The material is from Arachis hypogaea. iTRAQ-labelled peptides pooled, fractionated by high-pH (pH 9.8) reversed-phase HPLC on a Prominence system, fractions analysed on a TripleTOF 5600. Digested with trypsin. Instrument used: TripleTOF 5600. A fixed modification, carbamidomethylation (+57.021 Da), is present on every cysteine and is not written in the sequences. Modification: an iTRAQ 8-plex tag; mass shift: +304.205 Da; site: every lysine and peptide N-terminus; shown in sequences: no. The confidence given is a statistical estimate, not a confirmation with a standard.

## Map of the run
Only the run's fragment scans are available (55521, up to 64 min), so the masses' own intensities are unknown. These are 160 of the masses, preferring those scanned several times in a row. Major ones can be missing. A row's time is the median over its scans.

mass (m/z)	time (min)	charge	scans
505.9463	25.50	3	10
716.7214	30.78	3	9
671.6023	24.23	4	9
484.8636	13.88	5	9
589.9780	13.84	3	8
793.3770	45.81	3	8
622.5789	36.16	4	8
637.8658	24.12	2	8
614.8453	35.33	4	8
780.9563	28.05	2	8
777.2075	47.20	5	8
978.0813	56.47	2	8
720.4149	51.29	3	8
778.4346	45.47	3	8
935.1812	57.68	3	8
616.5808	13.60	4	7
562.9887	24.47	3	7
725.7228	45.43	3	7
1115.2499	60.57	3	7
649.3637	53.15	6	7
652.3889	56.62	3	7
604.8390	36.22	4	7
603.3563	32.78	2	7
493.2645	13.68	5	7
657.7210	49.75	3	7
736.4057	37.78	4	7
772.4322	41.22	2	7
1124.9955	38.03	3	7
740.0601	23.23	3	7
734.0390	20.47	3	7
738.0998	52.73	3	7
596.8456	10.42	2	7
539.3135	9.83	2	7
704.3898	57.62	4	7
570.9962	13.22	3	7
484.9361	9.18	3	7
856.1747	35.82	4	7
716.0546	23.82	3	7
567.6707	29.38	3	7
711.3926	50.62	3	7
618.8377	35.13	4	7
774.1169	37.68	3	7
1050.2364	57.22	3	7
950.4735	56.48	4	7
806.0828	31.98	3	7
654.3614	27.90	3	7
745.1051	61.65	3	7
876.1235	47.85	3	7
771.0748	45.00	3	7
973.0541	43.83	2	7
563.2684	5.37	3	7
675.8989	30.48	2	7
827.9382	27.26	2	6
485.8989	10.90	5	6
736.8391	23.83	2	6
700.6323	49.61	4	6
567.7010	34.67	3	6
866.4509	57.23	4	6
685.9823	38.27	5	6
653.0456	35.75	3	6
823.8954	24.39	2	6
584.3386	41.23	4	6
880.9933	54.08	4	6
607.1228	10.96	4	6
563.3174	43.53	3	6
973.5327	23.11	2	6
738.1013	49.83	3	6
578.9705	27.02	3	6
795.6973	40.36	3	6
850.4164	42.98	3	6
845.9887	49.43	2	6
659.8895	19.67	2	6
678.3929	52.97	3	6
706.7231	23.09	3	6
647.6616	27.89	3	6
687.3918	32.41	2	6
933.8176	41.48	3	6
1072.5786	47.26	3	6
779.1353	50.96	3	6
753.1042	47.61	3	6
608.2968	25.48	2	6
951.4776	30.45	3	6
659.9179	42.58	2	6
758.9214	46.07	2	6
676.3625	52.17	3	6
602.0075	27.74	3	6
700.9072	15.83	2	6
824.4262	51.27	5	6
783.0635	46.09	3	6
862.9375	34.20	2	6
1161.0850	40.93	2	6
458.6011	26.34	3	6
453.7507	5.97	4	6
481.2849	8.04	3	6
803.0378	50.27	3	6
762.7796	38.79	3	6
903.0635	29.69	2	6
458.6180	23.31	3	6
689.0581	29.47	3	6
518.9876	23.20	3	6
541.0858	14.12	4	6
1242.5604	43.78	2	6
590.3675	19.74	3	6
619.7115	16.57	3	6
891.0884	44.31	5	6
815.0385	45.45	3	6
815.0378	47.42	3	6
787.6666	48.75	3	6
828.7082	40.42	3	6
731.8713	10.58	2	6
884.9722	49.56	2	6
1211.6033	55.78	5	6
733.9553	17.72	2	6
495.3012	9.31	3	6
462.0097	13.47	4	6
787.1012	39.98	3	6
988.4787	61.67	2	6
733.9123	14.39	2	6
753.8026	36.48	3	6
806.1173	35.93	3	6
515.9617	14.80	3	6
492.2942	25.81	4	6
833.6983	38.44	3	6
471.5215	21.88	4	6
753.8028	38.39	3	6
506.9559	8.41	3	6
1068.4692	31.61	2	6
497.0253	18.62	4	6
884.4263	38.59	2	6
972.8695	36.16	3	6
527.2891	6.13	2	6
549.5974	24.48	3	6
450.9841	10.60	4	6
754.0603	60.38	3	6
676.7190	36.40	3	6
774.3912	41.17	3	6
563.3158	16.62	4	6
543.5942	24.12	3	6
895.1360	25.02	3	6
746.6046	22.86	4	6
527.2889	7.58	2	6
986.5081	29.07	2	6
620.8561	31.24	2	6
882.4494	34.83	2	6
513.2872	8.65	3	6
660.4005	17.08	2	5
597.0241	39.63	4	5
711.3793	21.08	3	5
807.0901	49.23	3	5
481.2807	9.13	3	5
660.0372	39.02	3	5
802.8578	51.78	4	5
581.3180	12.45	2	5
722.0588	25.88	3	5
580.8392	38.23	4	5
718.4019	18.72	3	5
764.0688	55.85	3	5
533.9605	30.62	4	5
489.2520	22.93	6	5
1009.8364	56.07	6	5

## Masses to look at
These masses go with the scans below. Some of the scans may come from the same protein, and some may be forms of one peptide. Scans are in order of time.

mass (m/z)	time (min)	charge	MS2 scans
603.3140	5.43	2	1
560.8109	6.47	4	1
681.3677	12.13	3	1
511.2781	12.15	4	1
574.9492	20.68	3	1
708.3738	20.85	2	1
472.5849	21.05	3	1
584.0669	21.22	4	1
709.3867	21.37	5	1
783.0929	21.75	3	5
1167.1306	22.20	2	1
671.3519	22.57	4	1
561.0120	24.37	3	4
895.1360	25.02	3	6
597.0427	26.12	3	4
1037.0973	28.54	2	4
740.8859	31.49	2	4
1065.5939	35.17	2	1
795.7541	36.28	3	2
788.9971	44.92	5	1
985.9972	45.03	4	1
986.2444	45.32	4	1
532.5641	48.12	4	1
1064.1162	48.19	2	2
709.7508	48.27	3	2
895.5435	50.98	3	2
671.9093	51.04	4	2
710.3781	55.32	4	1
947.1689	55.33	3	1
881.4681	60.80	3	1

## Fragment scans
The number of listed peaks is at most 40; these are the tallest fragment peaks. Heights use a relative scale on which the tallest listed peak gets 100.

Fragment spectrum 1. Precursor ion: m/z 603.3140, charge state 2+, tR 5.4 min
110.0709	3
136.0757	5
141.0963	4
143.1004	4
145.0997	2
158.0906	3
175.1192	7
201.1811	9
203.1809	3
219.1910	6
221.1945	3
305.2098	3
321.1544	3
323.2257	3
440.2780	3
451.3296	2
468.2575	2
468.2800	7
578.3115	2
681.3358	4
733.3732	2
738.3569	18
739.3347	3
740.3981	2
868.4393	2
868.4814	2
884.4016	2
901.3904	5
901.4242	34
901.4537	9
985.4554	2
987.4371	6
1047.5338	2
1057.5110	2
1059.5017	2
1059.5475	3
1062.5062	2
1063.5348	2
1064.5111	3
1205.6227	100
Best match: YGGASAGYR
ID confidence: 99%
From: 3,4-dihydroxy-2-butanone kinase (Ahy_B05g075600, A0A444Z1I5)
Peaks accounted for:
  136.0757 imm. Y
  158.0906 y1-NH3
  175.1192 y1
  321.1544 y2-NH3
  440.2780 a1
  468.2800 b1
  681.3358 y7
  738.3569 y8
  740.3981 b5
  868.4393 b7
  1205.6227 prec

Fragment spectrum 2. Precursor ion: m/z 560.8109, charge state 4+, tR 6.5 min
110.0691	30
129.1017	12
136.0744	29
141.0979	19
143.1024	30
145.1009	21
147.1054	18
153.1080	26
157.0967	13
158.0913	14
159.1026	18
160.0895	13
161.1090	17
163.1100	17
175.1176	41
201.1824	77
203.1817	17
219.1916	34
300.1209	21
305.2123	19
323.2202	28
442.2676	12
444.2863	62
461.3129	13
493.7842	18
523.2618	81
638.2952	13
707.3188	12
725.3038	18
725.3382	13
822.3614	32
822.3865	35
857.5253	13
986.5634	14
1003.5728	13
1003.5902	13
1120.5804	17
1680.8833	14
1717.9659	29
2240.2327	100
Best match: RPLEGEKPSDYANR
ID confidence: 99%
From: Single-stranded DNA-binding protein (Ahy_B03g065518, A0A445A1U9)
Peaks accounted for:
  136.0744 imm. Y
  158.0913 y1-NH3
  175.1176 y1
  300.1209 int(PSD)
  305.2123 whole tag
  461.3129 b1
  493.7842 b6 2+
  523.2618 y4
  638.2952 y5
  707.3188 y6-H2O
  822.3865 y7
  857.5253 b5
  986.5634 b6
  1717.9659 b10
  2240.2327 prec

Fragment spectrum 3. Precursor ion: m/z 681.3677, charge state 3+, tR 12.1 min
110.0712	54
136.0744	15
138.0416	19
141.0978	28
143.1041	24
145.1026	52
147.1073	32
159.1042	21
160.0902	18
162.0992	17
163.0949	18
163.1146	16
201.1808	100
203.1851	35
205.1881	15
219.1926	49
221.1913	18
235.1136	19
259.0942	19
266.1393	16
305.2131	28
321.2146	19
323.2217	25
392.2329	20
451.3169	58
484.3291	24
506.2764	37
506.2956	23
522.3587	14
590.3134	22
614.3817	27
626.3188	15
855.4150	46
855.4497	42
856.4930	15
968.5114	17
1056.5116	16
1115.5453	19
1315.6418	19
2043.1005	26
Best match: SNPHDIM[+15.9949]AEIYK
ID confidence: 99%
From: Peptidase C1A papain C-terminal domain-containing protein (Ahy_A06g027243, A0A445CN03)
Peaks accounted for:
  110.0712 imm. H
  136.0744 imm. Y
  305.2131 whole tag
  451.3169 y1
  506.2956 b2
  614.3817 y2
  855.4150 b5
  856.4930 y4
  968.5114 b6
  1115.5453 b7
  1315.6418 b9

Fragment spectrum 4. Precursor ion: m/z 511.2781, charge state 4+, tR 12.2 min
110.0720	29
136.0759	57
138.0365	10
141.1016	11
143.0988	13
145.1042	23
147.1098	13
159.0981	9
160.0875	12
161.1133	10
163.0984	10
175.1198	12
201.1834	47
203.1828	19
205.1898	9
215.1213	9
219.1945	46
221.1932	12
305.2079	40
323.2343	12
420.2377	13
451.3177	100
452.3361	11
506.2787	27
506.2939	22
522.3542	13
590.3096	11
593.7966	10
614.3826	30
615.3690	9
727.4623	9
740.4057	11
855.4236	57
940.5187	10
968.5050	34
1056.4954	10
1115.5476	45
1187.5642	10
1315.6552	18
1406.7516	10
Same neutral mass as scan 3, in a different charge state and at about the same time. Shared peaks include scan 3's b2, b5, b6, b7, y1 and y2.
Best match: SNPHDIM[+15.9949]AEIYK
ID confidence: 99%
From: Peptidase C1A papain C-terminal domain-containing protein (Ahy_A06g027243, A0A445CN03)
Peaks accounted for:
  110.0720 imm. H
  136.0759 imm. Y
  420.2377 y4-NH3 2+
  451.3177 y1
  506.2939 b2
  593.7966 b8 2+
  614.3826 y2
  727.4623 y3
  740.4057 b4
  855.4236 b5
  940.5187 a6
  968.5050 b6
  1115.5476 b7

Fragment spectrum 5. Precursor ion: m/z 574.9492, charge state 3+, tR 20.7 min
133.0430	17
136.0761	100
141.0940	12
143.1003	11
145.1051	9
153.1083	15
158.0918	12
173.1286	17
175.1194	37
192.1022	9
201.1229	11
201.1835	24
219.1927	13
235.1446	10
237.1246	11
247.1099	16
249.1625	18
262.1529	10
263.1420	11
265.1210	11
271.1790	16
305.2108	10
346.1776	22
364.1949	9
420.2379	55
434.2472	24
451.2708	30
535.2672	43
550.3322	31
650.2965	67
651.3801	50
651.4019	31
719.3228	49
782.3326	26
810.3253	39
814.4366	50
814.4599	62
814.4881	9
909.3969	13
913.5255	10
Best match: DDDCVYTVYIR
ID confidence: 99%
From: PLAT domain-containing protein (Ahy_A10g050261, A0A445B8Z9)
Peaks accounted for:
  133.0430 imm. C(cam)
  136.0761 imm. Y
  158.0918 y1-NH3
  173.1286 int(TV-CO)
  175.1194 y1
  201.1229 int(TV)
  237.1246 int(YT-CO)
  247.1099 int(YT-H2O)
  265.1210 int(YT)
  271.1790 y2-NH3
  305.2108 whole tag
  420.2379 b1
  434.2472 y3-NH3
  451.2708 y3
  535.2672 b2
  550.3322 y4
  650.2965 b3
  651.3801 y5
  782.3326 a4
  810.3253 b4
  814.4366 y6
  909.3969 b5
  913.5255 y7

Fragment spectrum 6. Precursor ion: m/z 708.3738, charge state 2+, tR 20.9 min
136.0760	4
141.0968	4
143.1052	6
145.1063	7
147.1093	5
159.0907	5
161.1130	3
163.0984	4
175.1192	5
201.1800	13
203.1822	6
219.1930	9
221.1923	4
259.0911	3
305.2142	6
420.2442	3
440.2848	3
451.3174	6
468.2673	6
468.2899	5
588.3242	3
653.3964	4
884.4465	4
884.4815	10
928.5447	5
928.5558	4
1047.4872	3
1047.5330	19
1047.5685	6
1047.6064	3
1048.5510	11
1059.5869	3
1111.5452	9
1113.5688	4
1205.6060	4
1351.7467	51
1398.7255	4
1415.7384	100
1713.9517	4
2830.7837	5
Best match: YGGVM[+15.9949]LWNR
ID confidence: 90%
From: Acidic endochitinase (Ahy_A02g009836, A0A445EI68)
Peaks accounted for:
  136.0760 imm. Y
  159.0907 imm. W
  175.1192 y1
  305.2142 whole tag
  440.2848 a1
  468.2673 b1
  588.3242 y4
  1415.7384 prec

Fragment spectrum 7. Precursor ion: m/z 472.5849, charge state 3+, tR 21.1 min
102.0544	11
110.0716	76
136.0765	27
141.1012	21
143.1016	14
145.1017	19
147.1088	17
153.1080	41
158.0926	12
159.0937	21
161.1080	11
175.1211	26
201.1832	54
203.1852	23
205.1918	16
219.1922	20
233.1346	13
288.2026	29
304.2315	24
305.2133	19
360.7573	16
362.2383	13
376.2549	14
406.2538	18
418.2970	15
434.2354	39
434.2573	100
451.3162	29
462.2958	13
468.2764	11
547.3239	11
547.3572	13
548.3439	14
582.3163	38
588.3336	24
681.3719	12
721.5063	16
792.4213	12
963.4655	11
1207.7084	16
Same neutral mass as scan 6, in a different charge state and at about the same time. Shared peaks include that scan's b1, y1 and y4.
Best match: YGGVM[+15.9949]LWNR
ID confidence: 95%
From: Acidic endochitinase (Ahy_A02g009836, A0A445EI68)
Peaks accounted for:
  136.0765 imm. Y
  158.0926 y1-NH3
  159.0937 imm. W
  175.1211 y1
  305.2133 whole tag
  468.2764 b1
  582.3163 b3
  588.3336 y4

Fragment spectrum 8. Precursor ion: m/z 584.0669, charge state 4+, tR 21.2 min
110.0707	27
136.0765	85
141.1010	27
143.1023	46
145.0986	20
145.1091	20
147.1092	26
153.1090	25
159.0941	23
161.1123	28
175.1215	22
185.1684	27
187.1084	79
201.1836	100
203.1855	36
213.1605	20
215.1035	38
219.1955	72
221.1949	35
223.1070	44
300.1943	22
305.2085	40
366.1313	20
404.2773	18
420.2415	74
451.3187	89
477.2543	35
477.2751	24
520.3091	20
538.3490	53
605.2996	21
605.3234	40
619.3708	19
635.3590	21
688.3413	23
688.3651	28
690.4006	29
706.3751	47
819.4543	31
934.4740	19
Best match: N[+0.9840]GQTLN[+0.9840]VLVSYDANSK
ID confidence: 90%
Runners-up: N[+0.9840]GQTLNVLVSYDAN[+0.9840]SK (5%)
The peaks do not settle the modification site.
From: Alpha-methyl-mannoside-specific lectin (Q70DJ5)
Peaks accounted for, assuming the first:
  136.0765 imm. Y
  300.1943 int(LVS)
  366.1313 int(SYD)
  420.2415 b1
  451.3187 y1
  477.2543 b2
  538.3490 y2
  605.3234 b3
  635.3590 y3-NH3
  688.3651 b4-H2O
  706.3751 b4
  819.4543 b5
  934.4740 b6

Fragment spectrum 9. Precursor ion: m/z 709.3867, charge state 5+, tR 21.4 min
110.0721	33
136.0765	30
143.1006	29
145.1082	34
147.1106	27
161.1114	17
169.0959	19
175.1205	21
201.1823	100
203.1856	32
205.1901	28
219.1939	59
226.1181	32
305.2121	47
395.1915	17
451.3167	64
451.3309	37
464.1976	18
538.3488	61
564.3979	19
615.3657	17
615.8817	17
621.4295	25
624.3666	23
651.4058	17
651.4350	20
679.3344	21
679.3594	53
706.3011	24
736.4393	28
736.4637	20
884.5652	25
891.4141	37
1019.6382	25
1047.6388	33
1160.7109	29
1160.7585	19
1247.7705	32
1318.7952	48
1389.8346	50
Best match: KFYLSAAPQCPFPDHNQNPALSK
ID confidence: 90%
From: Acidic endochitinase (Ahy_A02g009836, A0A445EI68)
Peaks accounted for:
  110.0721 imm. H
  136.0765 imm. Y
  305.2121 whole tag
  451.3167 y1
  538.3488 y2
  615.8817 b5-NH3 2+
  651.4350 y3
  884.5652 b2
  1019.6382 a3
  1047.6388 b3
  1160.7109 b4
  1247.7705 b5
  1318.7952 b6
  1389.8346 b7

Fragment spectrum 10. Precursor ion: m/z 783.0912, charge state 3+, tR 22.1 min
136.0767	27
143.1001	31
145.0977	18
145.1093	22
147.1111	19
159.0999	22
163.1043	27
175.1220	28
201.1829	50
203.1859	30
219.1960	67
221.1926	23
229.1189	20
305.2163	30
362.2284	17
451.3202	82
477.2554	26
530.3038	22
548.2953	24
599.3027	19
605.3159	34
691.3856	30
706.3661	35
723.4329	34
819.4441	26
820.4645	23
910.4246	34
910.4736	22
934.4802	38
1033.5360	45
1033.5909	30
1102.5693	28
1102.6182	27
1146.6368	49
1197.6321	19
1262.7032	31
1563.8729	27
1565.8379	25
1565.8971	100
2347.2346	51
Best match: N[+0.9840]GQTLN[+0.9840]VLVTYDANSK
ID confidence: 95%
From: a variant or close relative of Alpha-methyl-mannoside-specific lectin (Q70DJ5)
Peaks accounted for:
  136.0767 imm. Y
  451.3202 y1
  477.2554 b2
  605.3159 b3
  706.3661 b4
  723.4329 y4
  819.4441 b5
  934.4802 b6
  1033.5360 b7
  1102.5693 y7
  1146.6368 b8

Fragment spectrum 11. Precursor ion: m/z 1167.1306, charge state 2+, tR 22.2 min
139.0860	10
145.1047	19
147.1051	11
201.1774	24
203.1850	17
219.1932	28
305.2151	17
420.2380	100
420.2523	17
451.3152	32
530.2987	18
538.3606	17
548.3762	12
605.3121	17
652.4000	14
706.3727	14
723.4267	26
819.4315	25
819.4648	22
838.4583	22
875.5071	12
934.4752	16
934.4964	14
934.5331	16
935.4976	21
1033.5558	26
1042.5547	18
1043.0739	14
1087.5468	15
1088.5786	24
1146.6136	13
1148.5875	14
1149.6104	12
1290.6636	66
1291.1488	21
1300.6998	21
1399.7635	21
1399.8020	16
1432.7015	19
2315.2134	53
The same neutral mass as scan 8, at another charge. The peaks in common include scan 8's b1, b3, b4, b5, b6, y1 and y2.
Best match: N[+0.9840]GQTLN[+0.9840]VLVSYDANSK
ID confidence: 99%
From: Alpha-methyl-mannoside-specific lectin (Q70DJ5)
Peaks accounted for:
  420.2380 b1
  451.3152 y1
  538.3606 y2
  605.3121 b3
  652.4000 y3
  706.3727 b4
  723.4267 y4
  819.4648 b5
  838.4583 y5
  934.4752 b6
  1033.5558 b7
  1146.6136 b8
  1300.6998 y9
  1399.7635 y10

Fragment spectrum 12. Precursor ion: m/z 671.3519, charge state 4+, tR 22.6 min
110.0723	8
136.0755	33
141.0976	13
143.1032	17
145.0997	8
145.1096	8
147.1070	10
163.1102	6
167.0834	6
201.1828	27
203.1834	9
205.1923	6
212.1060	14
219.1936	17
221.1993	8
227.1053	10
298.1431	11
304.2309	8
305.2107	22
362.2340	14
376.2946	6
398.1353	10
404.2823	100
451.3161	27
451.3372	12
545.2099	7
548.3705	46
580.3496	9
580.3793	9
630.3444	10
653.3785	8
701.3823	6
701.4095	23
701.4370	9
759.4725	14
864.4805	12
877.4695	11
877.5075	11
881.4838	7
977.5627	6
Best match: VPEAYLQNGNFEEQPNPK
ID confidence: 90%
From: DUF642 domain-containing protein (Ahy_B08g091074, A0A444Y1E4)
Peaks accounted for:
  136.0755 imm. Y
  227.1053 int(PE)
  305.2107 whole tag
  404.2823 b1
  451.3161 y1
  548.3705 y2
  701.4095 b4
  759.4725 y4
  864.4805 b5
  977.5627 b6

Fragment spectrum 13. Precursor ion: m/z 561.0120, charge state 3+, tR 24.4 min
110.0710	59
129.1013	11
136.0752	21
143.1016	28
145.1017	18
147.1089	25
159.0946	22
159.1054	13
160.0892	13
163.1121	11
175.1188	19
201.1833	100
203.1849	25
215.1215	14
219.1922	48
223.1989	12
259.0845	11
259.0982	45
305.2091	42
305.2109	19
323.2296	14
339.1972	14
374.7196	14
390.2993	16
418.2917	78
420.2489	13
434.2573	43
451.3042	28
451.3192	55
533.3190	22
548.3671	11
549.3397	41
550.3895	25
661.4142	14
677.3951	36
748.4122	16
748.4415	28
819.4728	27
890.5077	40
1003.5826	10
Best match: IMQAAALQVK
ID confidence: 99%
From: aminobutyraldehyde dehydrogenase (Ahy_B05g076147, A0A444Z2N9)
Peaks accounted for:
  305.2109 whole tag
  390.2993 a1
  418.2917 b1
  451.3192 y1
  549.3397 b2
  550.3895 y2
  661.4142 y3-NH3
  677.3951 b3
  748.4415 b4
  819.4728 b5
  890.5077 b6
  1003.5826 b7

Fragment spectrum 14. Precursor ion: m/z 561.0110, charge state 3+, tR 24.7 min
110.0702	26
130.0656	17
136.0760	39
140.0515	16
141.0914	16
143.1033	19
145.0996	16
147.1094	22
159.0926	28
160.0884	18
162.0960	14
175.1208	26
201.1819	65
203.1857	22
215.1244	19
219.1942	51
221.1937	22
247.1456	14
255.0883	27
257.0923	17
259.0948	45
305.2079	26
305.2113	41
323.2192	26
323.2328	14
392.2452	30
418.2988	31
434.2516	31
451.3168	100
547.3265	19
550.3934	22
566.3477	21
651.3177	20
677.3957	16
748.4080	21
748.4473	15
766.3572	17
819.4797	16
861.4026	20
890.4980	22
Same precursor as scan 13 and at about the same time. The peaks in common include that scan's b1, b3, b4, b5, b6, y1 and y2.
Best match: IMQAAALQVK
ID confidence: 99%
From: aminobutyraldehyde dehydrogenase (Ahy_B05g076147, A0A444Z2N9)
Peaks accounted for:
  418.2988 b1
  451.3168 y1
  550.3934 y2
  677.3957 b3
  748.4473 b4
  819.4797 b5
  890.4980 b6

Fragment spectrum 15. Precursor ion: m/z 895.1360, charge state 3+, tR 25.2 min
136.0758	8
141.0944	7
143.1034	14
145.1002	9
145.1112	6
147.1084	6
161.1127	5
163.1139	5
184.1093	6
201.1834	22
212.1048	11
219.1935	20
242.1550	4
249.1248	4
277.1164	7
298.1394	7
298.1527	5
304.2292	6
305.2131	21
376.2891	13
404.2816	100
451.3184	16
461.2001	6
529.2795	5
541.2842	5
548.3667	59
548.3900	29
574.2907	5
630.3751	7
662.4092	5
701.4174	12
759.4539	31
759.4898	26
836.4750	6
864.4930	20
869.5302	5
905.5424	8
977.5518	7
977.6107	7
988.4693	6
Against scan 12, this peptide measures about 1.01 Da heavier. The peaks in common include scan 12's b1, b4, b5, b6, y1 and y2.
Best match: VPEAYLQN[+0.9840]GNFEEQPNPK
ID confidence: 70%
Runners-up: VPEAYLQNGN[+0.9840]FEEQPNPK (10%); VPEAYLQNGNFEEQPNPK with an M+1 precursor (10%)
From: DUF642 domain-containing protein (Ahy_B08g091074, A0A444Y1E4)
Peaks accounted for, assuming the first:
  136.0758 imm. Y
  184.1093 int(PN-CO)
  212.1048 int(PN)
  249.1248 int(FE-CO)
  277.1164 int(FE)
  298.1394 int(PEA)
  305.2131 whole tag
  376.2891 a1
  404.2816 b1
  451.3184 y1
  461.2001 int(PEAY)
  548.3667 y2
  630.3751 b3
  662.4092 y3
  701.4174 b4
  759.4539 y4
  836.4750 a5
  864.4930 b5
  977.5518 b6

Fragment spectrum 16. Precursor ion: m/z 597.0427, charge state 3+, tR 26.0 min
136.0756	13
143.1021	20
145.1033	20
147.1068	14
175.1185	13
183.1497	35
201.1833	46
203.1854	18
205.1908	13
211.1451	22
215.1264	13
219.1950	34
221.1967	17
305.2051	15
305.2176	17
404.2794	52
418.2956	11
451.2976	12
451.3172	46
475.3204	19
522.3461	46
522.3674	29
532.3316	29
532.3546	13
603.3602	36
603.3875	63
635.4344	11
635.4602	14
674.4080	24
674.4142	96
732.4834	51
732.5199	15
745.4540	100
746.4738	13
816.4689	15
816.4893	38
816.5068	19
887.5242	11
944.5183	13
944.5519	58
Best match: VAGAAAAAGLPLAK
ID confidence: 99%
From: 3,4-dihydroxy-2-butanone kinase (Ahy_B05g075600, A0A444Z1I5)
Peaks accounted for:
  183.1497 int(LP-CO)
  211.1451 int(LP)
  404.2794 b1
  451.3172 y1
  475.3204 b2
  522.3461 y2
  532.3316 b3
  603.3875 b4
  635.4344 y3
  674.4142 b5
  732.4834 y4
  745.4540 b6
  816.4893 b7
  887.5242 b8
  944.5519 b9

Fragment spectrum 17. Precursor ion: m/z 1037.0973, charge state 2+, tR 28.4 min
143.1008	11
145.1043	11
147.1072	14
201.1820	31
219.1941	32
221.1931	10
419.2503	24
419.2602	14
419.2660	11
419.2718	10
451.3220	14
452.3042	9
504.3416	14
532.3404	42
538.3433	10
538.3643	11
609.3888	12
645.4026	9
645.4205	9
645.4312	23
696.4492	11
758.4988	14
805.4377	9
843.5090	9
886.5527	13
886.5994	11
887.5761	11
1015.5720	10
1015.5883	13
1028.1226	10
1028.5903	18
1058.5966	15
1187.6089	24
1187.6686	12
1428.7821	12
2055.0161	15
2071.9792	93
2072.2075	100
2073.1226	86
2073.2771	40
Best match: NLILQGDATFSASK
ID confidence: 99%
From: Alpha-methyl-mannoside-specific lectin (Q70DJ5)
Peaks accounted for:
  419.2602 b1
  451.3220 y1
  504.3416 a2
  532.3404 b2
  538.3433 y2
  609.3888 y3
  645.4205 b3
  758.4988 b4
  886.5527 b5
  1015.5720 y7
  1028.5903 prec-NH3 2+
  1058.5966 b7
  1187.6089 y9
  1428.7821 y11

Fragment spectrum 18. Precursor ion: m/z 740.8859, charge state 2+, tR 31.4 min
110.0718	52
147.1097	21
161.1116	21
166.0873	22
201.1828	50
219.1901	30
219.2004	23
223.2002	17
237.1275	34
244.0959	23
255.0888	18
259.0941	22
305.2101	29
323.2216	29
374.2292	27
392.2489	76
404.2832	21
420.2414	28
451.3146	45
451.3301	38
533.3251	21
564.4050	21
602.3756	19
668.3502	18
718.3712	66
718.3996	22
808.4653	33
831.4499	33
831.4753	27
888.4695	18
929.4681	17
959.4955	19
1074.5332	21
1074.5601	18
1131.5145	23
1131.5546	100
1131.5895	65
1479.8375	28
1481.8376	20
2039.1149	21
Best match: SPIDNGADGIAF
ID confidence: 99%
From: Alpha-methyl-mannoside-specific lectin (Q70DJ5)
Peaks accounted for:
  166.0873 y1
  237.1275 y2
  305.2101 whole tag
  392.2489 b1
  602.3756 b3
  831.4499 b5
  888.4695 b6
  959.4955 b7
  1074.5332 b8
  1131.5546 b9

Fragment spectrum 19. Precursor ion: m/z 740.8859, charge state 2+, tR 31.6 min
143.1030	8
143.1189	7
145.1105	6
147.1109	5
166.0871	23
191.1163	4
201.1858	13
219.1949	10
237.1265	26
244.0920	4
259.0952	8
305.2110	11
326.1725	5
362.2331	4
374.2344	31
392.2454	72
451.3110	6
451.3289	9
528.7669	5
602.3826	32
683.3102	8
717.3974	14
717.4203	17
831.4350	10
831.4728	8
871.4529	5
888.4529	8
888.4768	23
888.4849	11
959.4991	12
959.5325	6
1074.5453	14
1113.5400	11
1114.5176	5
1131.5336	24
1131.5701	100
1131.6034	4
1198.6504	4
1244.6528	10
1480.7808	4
Same precursor as scan 18 and at about the same time. Recurring here: scan 18's b3, b5, b6, b7, b8, b9, y1 and y2.
Best match: SPIDNGADGIAF
ID confidence: 99%
From: Alpha-methyl-mannoside-specific lectin (Q70DJ5)
Peaks accounted for:
  166.0871 y1
  237.1265 y2
  244.0920 int(GAD)
  326.1725 int(PID)
  392.2454 b1
  602.3826 b3
  717.3974 b4
  831.4350 b5
  871.4529 b6-NH3
  888.4768 b6
  959.4991 b7
  1074.5453 b8
  1113.5400 b9-H2O
  1114.5176 b9-NH3
  1131.5701 b9
  1244.6528 b10

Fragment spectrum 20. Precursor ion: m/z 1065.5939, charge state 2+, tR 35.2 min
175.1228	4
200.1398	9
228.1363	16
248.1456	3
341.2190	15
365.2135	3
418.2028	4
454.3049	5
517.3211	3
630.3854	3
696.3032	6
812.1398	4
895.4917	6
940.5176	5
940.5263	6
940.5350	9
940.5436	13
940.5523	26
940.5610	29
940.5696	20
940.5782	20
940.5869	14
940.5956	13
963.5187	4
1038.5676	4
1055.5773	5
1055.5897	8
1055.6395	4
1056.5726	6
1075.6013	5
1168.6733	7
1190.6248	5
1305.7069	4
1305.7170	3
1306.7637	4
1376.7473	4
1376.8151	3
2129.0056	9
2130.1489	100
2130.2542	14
Best match: unknown

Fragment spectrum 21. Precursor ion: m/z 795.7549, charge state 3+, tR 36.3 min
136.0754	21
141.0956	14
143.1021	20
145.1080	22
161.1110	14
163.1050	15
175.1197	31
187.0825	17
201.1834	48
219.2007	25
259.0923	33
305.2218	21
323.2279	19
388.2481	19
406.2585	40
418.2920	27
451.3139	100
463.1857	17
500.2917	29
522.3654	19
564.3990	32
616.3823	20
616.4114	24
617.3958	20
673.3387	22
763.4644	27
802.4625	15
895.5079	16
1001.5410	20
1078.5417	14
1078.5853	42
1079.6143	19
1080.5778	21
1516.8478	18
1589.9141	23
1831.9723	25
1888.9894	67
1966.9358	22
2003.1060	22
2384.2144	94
Best match: not identified

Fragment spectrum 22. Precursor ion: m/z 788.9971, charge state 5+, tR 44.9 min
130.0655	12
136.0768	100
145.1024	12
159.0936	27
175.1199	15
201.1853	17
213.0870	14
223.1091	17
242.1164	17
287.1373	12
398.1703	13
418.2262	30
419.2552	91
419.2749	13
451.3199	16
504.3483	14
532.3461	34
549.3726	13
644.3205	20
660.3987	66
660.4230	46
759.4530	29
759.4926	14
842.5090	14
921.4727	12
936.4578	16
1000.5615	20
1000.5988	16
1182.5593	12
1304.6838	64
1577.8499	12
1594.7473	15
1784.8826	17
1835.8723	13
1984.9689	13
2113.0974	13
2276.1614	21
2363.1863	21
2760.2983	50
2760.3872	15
Best match: NLQVTASYPDGQSYQLSHEVDLRDYLPEWGR
ID confidence: 90%
From: a variant or close relative of Alpha-methyl-mannoside-specific lectin (Q70DJ5)
Peaks accounted for:
  136.0768 imm. Y
  159.0936 imm. W
  175.1199 y1
  213.0870 int(PD)
  398.1703 int(PDGQ)
  418.2262 y3
  419.2552 b1
  504.3483 a2
  532.3461 b2
  644.3205 y5
  660.3987 b3
  759.4530 b4
  842.5090 b5-H2O
  936.4578 y15 2+
  1000.5615 b7-H2O
  1304.6838 y10
  1784.8826 y14
  1984.9689 y16
  2113.0974 y17
  2276.1614 b18-H2O
  2363.1863 y19
  2760.2983 y23

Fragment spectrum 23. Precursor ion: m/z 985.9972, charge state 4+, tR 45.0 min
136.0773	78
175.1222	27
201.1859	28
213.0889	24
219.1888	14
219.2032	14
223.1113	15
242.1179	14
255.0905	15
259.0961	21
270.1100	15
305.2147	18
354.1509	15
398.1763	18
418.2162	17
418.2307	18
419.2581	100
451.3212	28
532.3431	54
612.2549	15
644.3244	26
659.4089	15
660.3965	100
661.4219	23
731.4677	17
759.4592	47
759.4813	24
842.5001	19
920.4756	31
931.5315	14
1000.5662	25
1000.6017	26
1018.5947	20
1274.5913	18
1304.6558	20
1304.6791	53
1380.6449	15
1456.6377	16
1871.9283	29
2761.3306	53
Same neutral mass as scan 22, at another charge and at about the same time. The peaks in common include that scan's b1, b2, b3, b4, y1, y3, y5 and y10.
Best match: NLQVTASYPDGQSYQLSHEVDLRDYLPEWGR
ID confidence: 90%
From: a variant or close relative of Alpha-methyl-mannoside-specific lectin (Q70DJ5)
Peaks accounted for:
  136.0773 imm. Y
  175.1222 y1
  213.0889 int(PD)
  270.1100 int(PDG)
  305.2147 whole tag
  418.2162 y3
  419.2581 b1
  532.3431 b2
  644.3244 y5
  660.3965 b3
  759.4592 b4
  842.5001 b5-H2O
  920.4756 y7
  1000.5662 b7-H2O
  1018.5947 b7
  1274.5913 y21 2+
  1304.6791 y10
  1380.6449 y23 2+
  1871.9283 y15

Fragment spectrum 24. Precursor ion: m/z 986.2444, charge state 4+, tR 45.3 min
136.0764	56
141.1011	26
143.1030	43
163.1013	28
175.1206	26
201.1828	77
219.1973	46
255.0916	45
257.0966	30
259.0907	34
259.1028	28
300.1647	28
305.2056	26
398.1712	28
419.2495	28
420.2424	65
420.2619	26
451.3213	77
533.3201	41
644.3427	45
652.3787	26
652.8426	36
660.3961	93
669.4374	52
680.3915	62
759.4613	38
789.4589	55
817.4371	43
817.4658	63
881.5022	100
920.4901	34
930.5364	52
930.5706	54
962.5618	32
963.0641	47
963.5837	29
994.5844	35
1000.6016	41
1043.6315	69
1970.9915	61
Best match: NLQVTASYPDGQSYQLSHEVDLRDYLPEWGR with an M+1 precursor
ID confidence: 55%
Runners-up: another sequence or form (45%)
From: a variant or close relative of Alpha-methyl-mannoside-specific lectin (Q70DJ5), if the peptide is right
Peaks accounted for:
  136.0764 imm. Y
  175.1206 y1
  419.2495 b1
  652.8426 y10 2+
  660.3961 b3
  759.4613 b4

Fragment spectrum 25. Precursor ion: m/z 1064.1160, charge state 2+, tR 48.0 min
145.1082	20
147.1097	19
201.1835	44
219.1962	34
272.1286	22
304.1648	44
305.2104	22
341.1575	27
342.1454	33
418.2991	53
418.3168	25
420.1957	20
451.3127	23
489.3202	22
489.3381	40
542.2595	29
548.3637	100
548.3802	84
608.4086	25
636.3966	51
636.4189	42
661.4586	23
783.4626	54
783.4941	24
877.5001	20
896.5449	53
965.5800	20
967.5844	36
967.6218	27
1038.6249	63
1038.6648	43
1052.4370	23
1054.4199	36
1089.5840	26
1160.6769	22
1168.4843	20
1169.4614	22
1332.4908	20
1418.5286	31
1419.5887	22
Best match: IAFFIAAPDSEIPK
ID confidence: 99%
From: Alpha-methyl-mannoside-specific lectin (Q70DJ5)
Peaks accounted for:
  305.2104 whole tag
  418.2991 b1
  451.3127 y1
  489.3381 b2
  548.3637 y2
  608.4086 a3
  636.3966 b3
  661.4586 y3
  783.4626 b4
  896.5449 b5
  967.5844 b6
  1038.6249 b7
  1089.5840 y7

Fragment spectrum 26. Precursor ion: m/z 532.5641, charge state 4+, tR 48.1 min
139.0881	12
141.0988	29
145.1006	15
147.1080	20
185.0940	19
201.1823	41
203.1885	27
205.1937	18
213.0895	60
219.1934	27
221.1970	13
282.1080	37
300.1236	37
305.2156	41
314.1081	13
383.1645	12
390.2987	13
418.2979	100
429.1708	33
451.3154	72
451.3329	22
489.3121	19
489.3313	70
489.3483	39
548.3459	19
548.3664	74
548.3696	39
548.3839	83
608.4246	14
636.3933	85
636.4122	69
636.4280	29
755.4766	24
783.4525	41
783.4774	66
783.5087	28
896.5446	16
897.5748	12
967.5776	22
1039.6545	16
Same neutral mass as scan 25, in a different charge state and at about the same time. Shared peaks include scan 25's b1, b2, b3, b4, b5, b6, y1 and y2.
Best match: IAFFIAAPDSEIPK
ID confidence: 99%
From: Alpha-methyl-mannoside-specific lectin (Q70DJ5)
Peaks accounted for:
  390.2987 a1
  418.2979 b1
  451.3154 y1
  489.3313 b2
  548.3696 y2
  636.3933 b3
  755.4766 a4
  783.4774 b4
  896.5446 b5
  967.5776 b6

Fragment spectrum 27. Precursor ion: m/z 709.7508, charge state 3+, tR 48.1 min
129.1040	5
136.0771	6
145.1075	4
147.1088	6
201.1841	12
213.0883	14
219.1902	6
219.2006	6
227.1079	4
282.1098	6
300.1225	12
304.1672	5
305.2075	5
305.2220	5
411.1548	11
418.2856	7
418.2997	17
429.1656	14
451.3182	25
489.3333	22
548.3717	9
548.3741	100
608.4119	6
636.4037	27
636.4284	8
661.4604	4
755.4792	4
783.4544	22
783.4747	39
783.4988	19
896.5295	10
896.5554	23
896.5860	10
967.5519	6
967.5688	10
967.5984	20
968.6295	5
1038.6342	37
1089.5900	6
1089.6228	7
Same neutral mass as scan 26, in a different charge state and at about the same time. Shared peaks include scan 26's b1, b2, b3, b4, b5, b6, y1 and y2.
Best match: IAFFIAAPDSEIPK
ID confidence: 99%
From: Alpha-methyl-mannoside-specific lectin (Q70DJ5)
Peaks accounted for:
  213.0883 int(PD)
  282.1098 int(PDS-H2O)
  300.1225 int(PDS)
  418.2997 b1
  429.1656 int(PDSE)
  451.3182 y1
  489.3333 b2
  548.3717 y2
  608.4119 a3
  636.4037 b3
  661.4604 y3
  755.4792 a4
  783.4747 b4
  896.5554 b5
  967.5984 b6
  1038.6342 b7
  1089.6228 y7

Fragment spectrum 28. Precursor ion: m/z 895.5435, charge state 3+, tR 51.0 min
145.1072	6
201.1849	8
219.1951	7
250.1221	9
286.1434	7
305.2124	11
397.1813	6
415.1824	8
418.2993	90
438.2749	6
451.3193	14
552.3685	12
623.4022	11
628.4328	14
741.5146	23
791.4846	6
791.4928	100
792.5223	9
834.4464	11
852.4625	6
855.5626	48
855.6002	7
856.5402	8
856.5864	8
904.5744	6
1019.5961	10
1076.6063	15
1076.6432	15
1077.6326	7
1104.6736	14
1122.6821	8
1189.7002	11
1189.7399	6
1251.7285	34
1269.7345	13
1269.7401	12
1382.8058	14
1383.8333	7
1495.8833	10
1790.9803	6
Best match: IPIINPSTELIIGDIPAATK
ID confidence: 99%
From: aminobutyraldehyde dehydrogenase (Ahy_B05g076147, A0A444Z2N9)
Peaks accounted for:
  305.2124 whole tag
  415.1824 int(PSTE)
  418.2993 b1
  451.3193 y1
  552.3685 y2
  623.4022 y3
  628.4328 b3
  741.5146 b4
  791.4928 y5
  855.5626 b5
  904.5744 y6
  1019.5961 y7
  1076.6432 y8
  1122.6821 b8-H2O
  1189.7002 y9
  1251.7285 b9-H2O
  1269.7345 b9
  1382.8058 b10
  1495.8833 b11

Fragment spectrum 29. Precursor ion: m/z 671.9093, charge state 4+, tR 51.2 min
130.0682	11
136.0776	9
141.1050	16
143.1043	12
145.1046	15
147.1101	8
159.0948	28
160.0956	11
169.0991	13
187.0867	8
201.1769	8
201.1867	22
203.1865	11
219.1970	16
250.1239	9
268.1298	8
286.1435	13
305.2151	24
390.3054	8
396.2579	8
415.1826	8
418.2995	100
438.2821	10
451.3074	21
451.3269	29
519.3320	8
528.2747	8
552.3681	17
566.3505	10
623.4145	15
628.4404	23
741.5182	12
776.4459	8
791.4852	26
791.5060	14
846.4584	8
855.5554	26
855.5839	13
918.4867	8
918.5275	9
Same neutral mass as scan 28, at another charge and at about the same time. Shared peaks include scan 28's b1, b3, b4, b5, y1, y2, y3 and y5.
Best match: IPIINPSTELIIGDIPAATK
ID confidence: 90%
From: aminobutyraldehyde dehydrogenase (Ahy_B05g076147, A0A444Z2N9)
Peaks accounted for:
  141.1050 int(PA-CO)
  169.0991 int(PA)
  268.1298 int(PST-H2O)
  286.1435 int(PST)
  305.2151 whole tag
  390.3054 a1
  396.2579 y5 2+
  415.1826 int(PSTE)
  418.2995 b1
  451.3269 y1
  552.3681 y2
  623.4145 y3
  628.4404 b3
  741.5182 b4
  791.4852 y5
  855.5554 b5

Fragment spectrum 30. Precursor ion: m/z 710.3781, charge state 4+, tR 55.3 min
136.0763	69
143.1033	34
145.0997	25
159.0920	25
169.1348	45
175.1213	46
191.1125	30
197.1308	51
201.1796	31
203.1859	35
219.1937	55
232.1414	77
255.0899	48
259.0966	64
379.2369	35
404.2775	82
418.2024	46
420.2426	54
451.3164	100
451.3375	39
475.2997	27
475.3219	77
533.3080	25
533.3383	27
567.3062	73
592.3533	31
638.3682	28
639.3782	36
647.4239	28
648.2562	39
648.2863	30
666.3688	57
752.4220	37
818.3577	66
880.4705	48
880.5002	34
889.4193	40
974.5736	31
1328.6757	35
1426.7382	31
Best match: VAYNQFSDVIPVISLAGINDADGR
ID confidence: 90%
From: Naringenin,2-oxoglutarate 3-dioxygenase (Ahy_A01g003995, A0A445EUG6)
Peaks accounted for:
  136.0763 imm. Y
  175.1213 y1
  232.1414 y2
  404.2775 b1
  418.2024 y4
  475.3219 b2
  752.4220 b4
  880.4705 b5
  1328.6757 b9

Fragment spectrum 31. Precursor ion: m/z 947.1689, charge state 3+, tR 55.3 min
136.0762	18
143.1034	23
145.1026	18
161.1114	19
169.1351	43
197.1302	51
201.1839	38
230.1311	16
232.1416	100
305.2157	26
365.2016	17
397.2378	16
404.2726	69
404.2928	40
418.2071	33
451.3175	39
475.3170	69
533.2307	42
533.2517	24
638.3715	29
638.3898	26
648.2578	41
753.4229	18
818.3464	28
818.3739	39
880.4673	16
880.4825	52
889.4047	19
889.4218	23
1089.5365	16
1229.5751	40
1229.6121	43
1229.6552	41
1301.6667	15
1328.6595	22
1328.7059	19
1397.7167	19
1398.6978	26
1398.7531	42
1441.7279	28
Against scan 30, the neutral mass is about 1.00 Da heavier. Recurring here: scan 30's b2, b5, b9, y2 and y4.
Best match: VAYNQFSDVIPVISLAGIN[+0.9840]DADGR
ID confidence: 99%
From: Naringenin,2-oxoglutarate 3-dioxygenase (Ahy_A01g003995, A0A445EUG6)
Peaks accounted for:
  136.0762 imm. Y
  169.1351 int(PV-CO)
  197.1302 int(PV)
  232.1416 y2
  418.2071 y4
  475.3170 b2
  533.2307 y5
  638.3898 b3
  648.2578 y6
  818.3739 y8
  880.4825 b5
  889.4047 y9
  1089.5365 y11
  1229.6121 b8
  1301.6667 y13
  1328.6595 b9
  1398.6978 y14

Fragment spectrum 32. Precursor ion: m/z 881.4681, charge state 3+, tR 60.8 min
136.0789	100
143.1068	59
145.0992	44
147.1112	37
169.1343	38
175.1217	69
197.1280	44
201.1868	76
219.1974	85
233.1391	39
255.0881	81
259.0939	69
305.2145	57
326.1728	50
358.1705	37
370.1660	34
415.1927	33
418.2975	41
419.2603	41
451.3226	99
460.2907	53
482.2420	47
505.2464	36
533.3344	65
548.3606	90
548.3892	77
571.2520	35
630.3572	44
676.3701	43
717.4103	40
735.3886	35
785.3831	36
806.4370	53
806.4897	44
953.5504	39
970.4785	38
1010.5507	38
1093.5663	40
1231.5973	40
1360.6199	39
Best match: no confident match

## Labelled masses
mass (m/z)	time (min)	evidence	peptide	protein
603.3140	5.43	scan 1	YGGASAGYR	3,4-dihydroxy-2-butanone kinase (A0A444Z1I5)
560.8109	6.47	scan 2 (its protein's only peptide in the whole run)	RPLEGEKPSDYANR	Single-stranded DNA-binding protein (A0A445A1U9) (rests on one peptide)
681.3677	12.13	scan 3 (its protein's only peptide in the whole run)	SNPHDIM[+15.9949]AEIYK	Peptidase C1A papain C-terminal domain-containing protein (A0A445CN03) (rests on one peptide)
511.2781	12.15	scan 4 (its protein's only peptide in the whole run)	SNPHDIM[+15.9949]AEIYK	Peptidase C1A papain C-terminal domain-containing protein (A0A445CN03) (rests on one peptide)
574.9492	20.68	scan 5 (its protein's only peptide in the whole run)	DDDCVYTVYIR	PLAT domain-containing protein (A0A445B8Z9) (rests on one peptide)
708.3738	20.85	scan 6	YGGVM[+15.9949]LWNR	Acidic endochitinase (A0A445EI68)
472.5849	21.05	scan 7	YGGVM[+15.9949]LWNR	Acidic endochitinase (A0A445EI68)
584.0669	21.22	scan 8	N[+0.9840]GQTLN[+0.9840]VLVSYDANSK (site uncertain)	Alpha-methyl-mannoside-specific lectin (Q70DJ5)
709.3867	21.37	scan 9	KFYLSAAPQCPFPDHNQNPALSK	Acidic endochitinase (A0A445EI68)
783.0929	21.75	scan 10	N[+0.9840]GQTLN[+0.9840]VLVTYDANSK	a variant or close relative of Alpha-methyl-mannoside-specific lectin (Q70DJ5)
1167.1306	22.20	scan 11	N[+0.9840]GQTLN[+0.9840]VLVSYDANSK	Alpha-methyl-mannoside-specific lectin (Q70DJ5)
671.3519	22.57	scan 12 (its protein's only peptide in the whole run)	VPEAYLQNGNFEEQPNPK	DUF642 domain-containing protein (A0A444Y1E4) (rests on one peptide)
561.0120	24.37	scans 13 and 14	IMQAAALQVK	aminobutyraldehyde dehydrogenase (A0A444Z2N9)
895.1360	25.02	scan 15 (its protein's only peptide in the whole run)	VPEAYLQN[+0.9840]GNFEEQPNPK (modification uncertain)	DUF642 domain-containing protein (A0A444Y1E4) (rests on one peptide)
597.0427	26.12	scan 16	VAGAAAAAGLPLAK	3,4-dihydroxy-2-butanone kinase (A0A444Z1I5)
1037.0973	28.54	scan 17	NLILQGDATFSASK	Alpha-methyl-mannoside-specific lectin (Q70DJ5)
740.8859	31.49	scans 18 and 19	SPIDNGADGIAF	Alpha-methyl-mannoside-specific lectin (Q70DJ5)
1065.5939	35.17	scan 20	no label	-
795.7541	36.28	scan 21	no label	-
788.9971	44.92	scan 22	NLQVTASYPDGQSYQLSHEVDLRDYLPEWGR	a variant or close relative of Alpha-methyl-mannoside-specific lectin (Q70DJ5)
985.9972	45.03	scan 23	NLQVTASYPDGQSYQLSHEVDLRDYLPEWGR	a variant or close relative of Alpha-methyl-mannoside-specific lectin (Q70DJ5)
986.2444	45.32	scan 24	NLQVTASYPDGQSYQLSHEVDLRDYLPEWGR with an M+1 precursor (uncertain)	a variant or close relative of Alpha-methyl-mannoside-specific lectin (Q70DJ5), if the peptide is right
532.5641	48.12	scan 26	IAFFIAAPDSEIPK	Alpha-methyl-mannoside-specific lectin (Q70DJ5)
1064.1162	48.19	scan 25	IAFFIAAPDSEIPK	Alpha-methyl-mannoside-specific lectin (Q70DJ5)
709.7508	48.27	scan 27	IAFFIAAPDSEIPK	Alpha-methyl-mannoside-specific lectin (Q70DJ5)
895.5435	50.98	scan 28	IPIINPSTELIIGDIPAATK	aminobutyraldehyde dehydrogenase (A0A444Z2N9)
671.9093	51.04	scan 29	IPIINPSTELIIGDIPAATK	aminobutyraldehyde dehydrogenase (A0A444Z2N9)
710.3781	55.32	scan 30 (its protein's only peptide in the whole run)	VAYNQFSDVIPVISLAGINDADGR	Naringenin,2-oxoglutarate 3-dioxygenase (A0A445EUG6) (rests on one peptide)
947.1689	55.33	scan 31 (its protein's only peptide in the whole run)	VAYNQFSDVIPVISLAGIN[+0.9840]DADGR	Naringenin,2-oxoglutarate 3-dioxygenase (A0A445EUG6) (rests on one peptide)
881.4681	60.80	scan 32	no label	-

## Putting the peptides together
- Scans 1 and 16: 2 peptides of 3,4-dihydroxy-2-butanone kinase (Ahy_B05g075600, A0A444Z1I5). These scans cover residues 168-181 and 497-505 of its 592 residues.
- Scans 6, 7 and 9: 2 peptides of Acidic endochitinase (Ahy_A02g009836, A0A445EI68). These scans cover residues 182-204 and 278-286 of its 304 residues.
- Scans 8, 10, 11, 17, 18, 19, 22, 23, 25, 26 and 27: 6 peptides of Alpha-methyl-mannoside-specific lectin (Q70DJ5) or of its close relatives. Scan 24 may belong here too.
- Scans 13, 14, 28 and 29: 2 peptides of aminobutyraldehyde dehydrogenase (Ahy_B05g076147, A0A444Z2N9). These scans cover residues 25-44 and 246-255 of its 503 residues.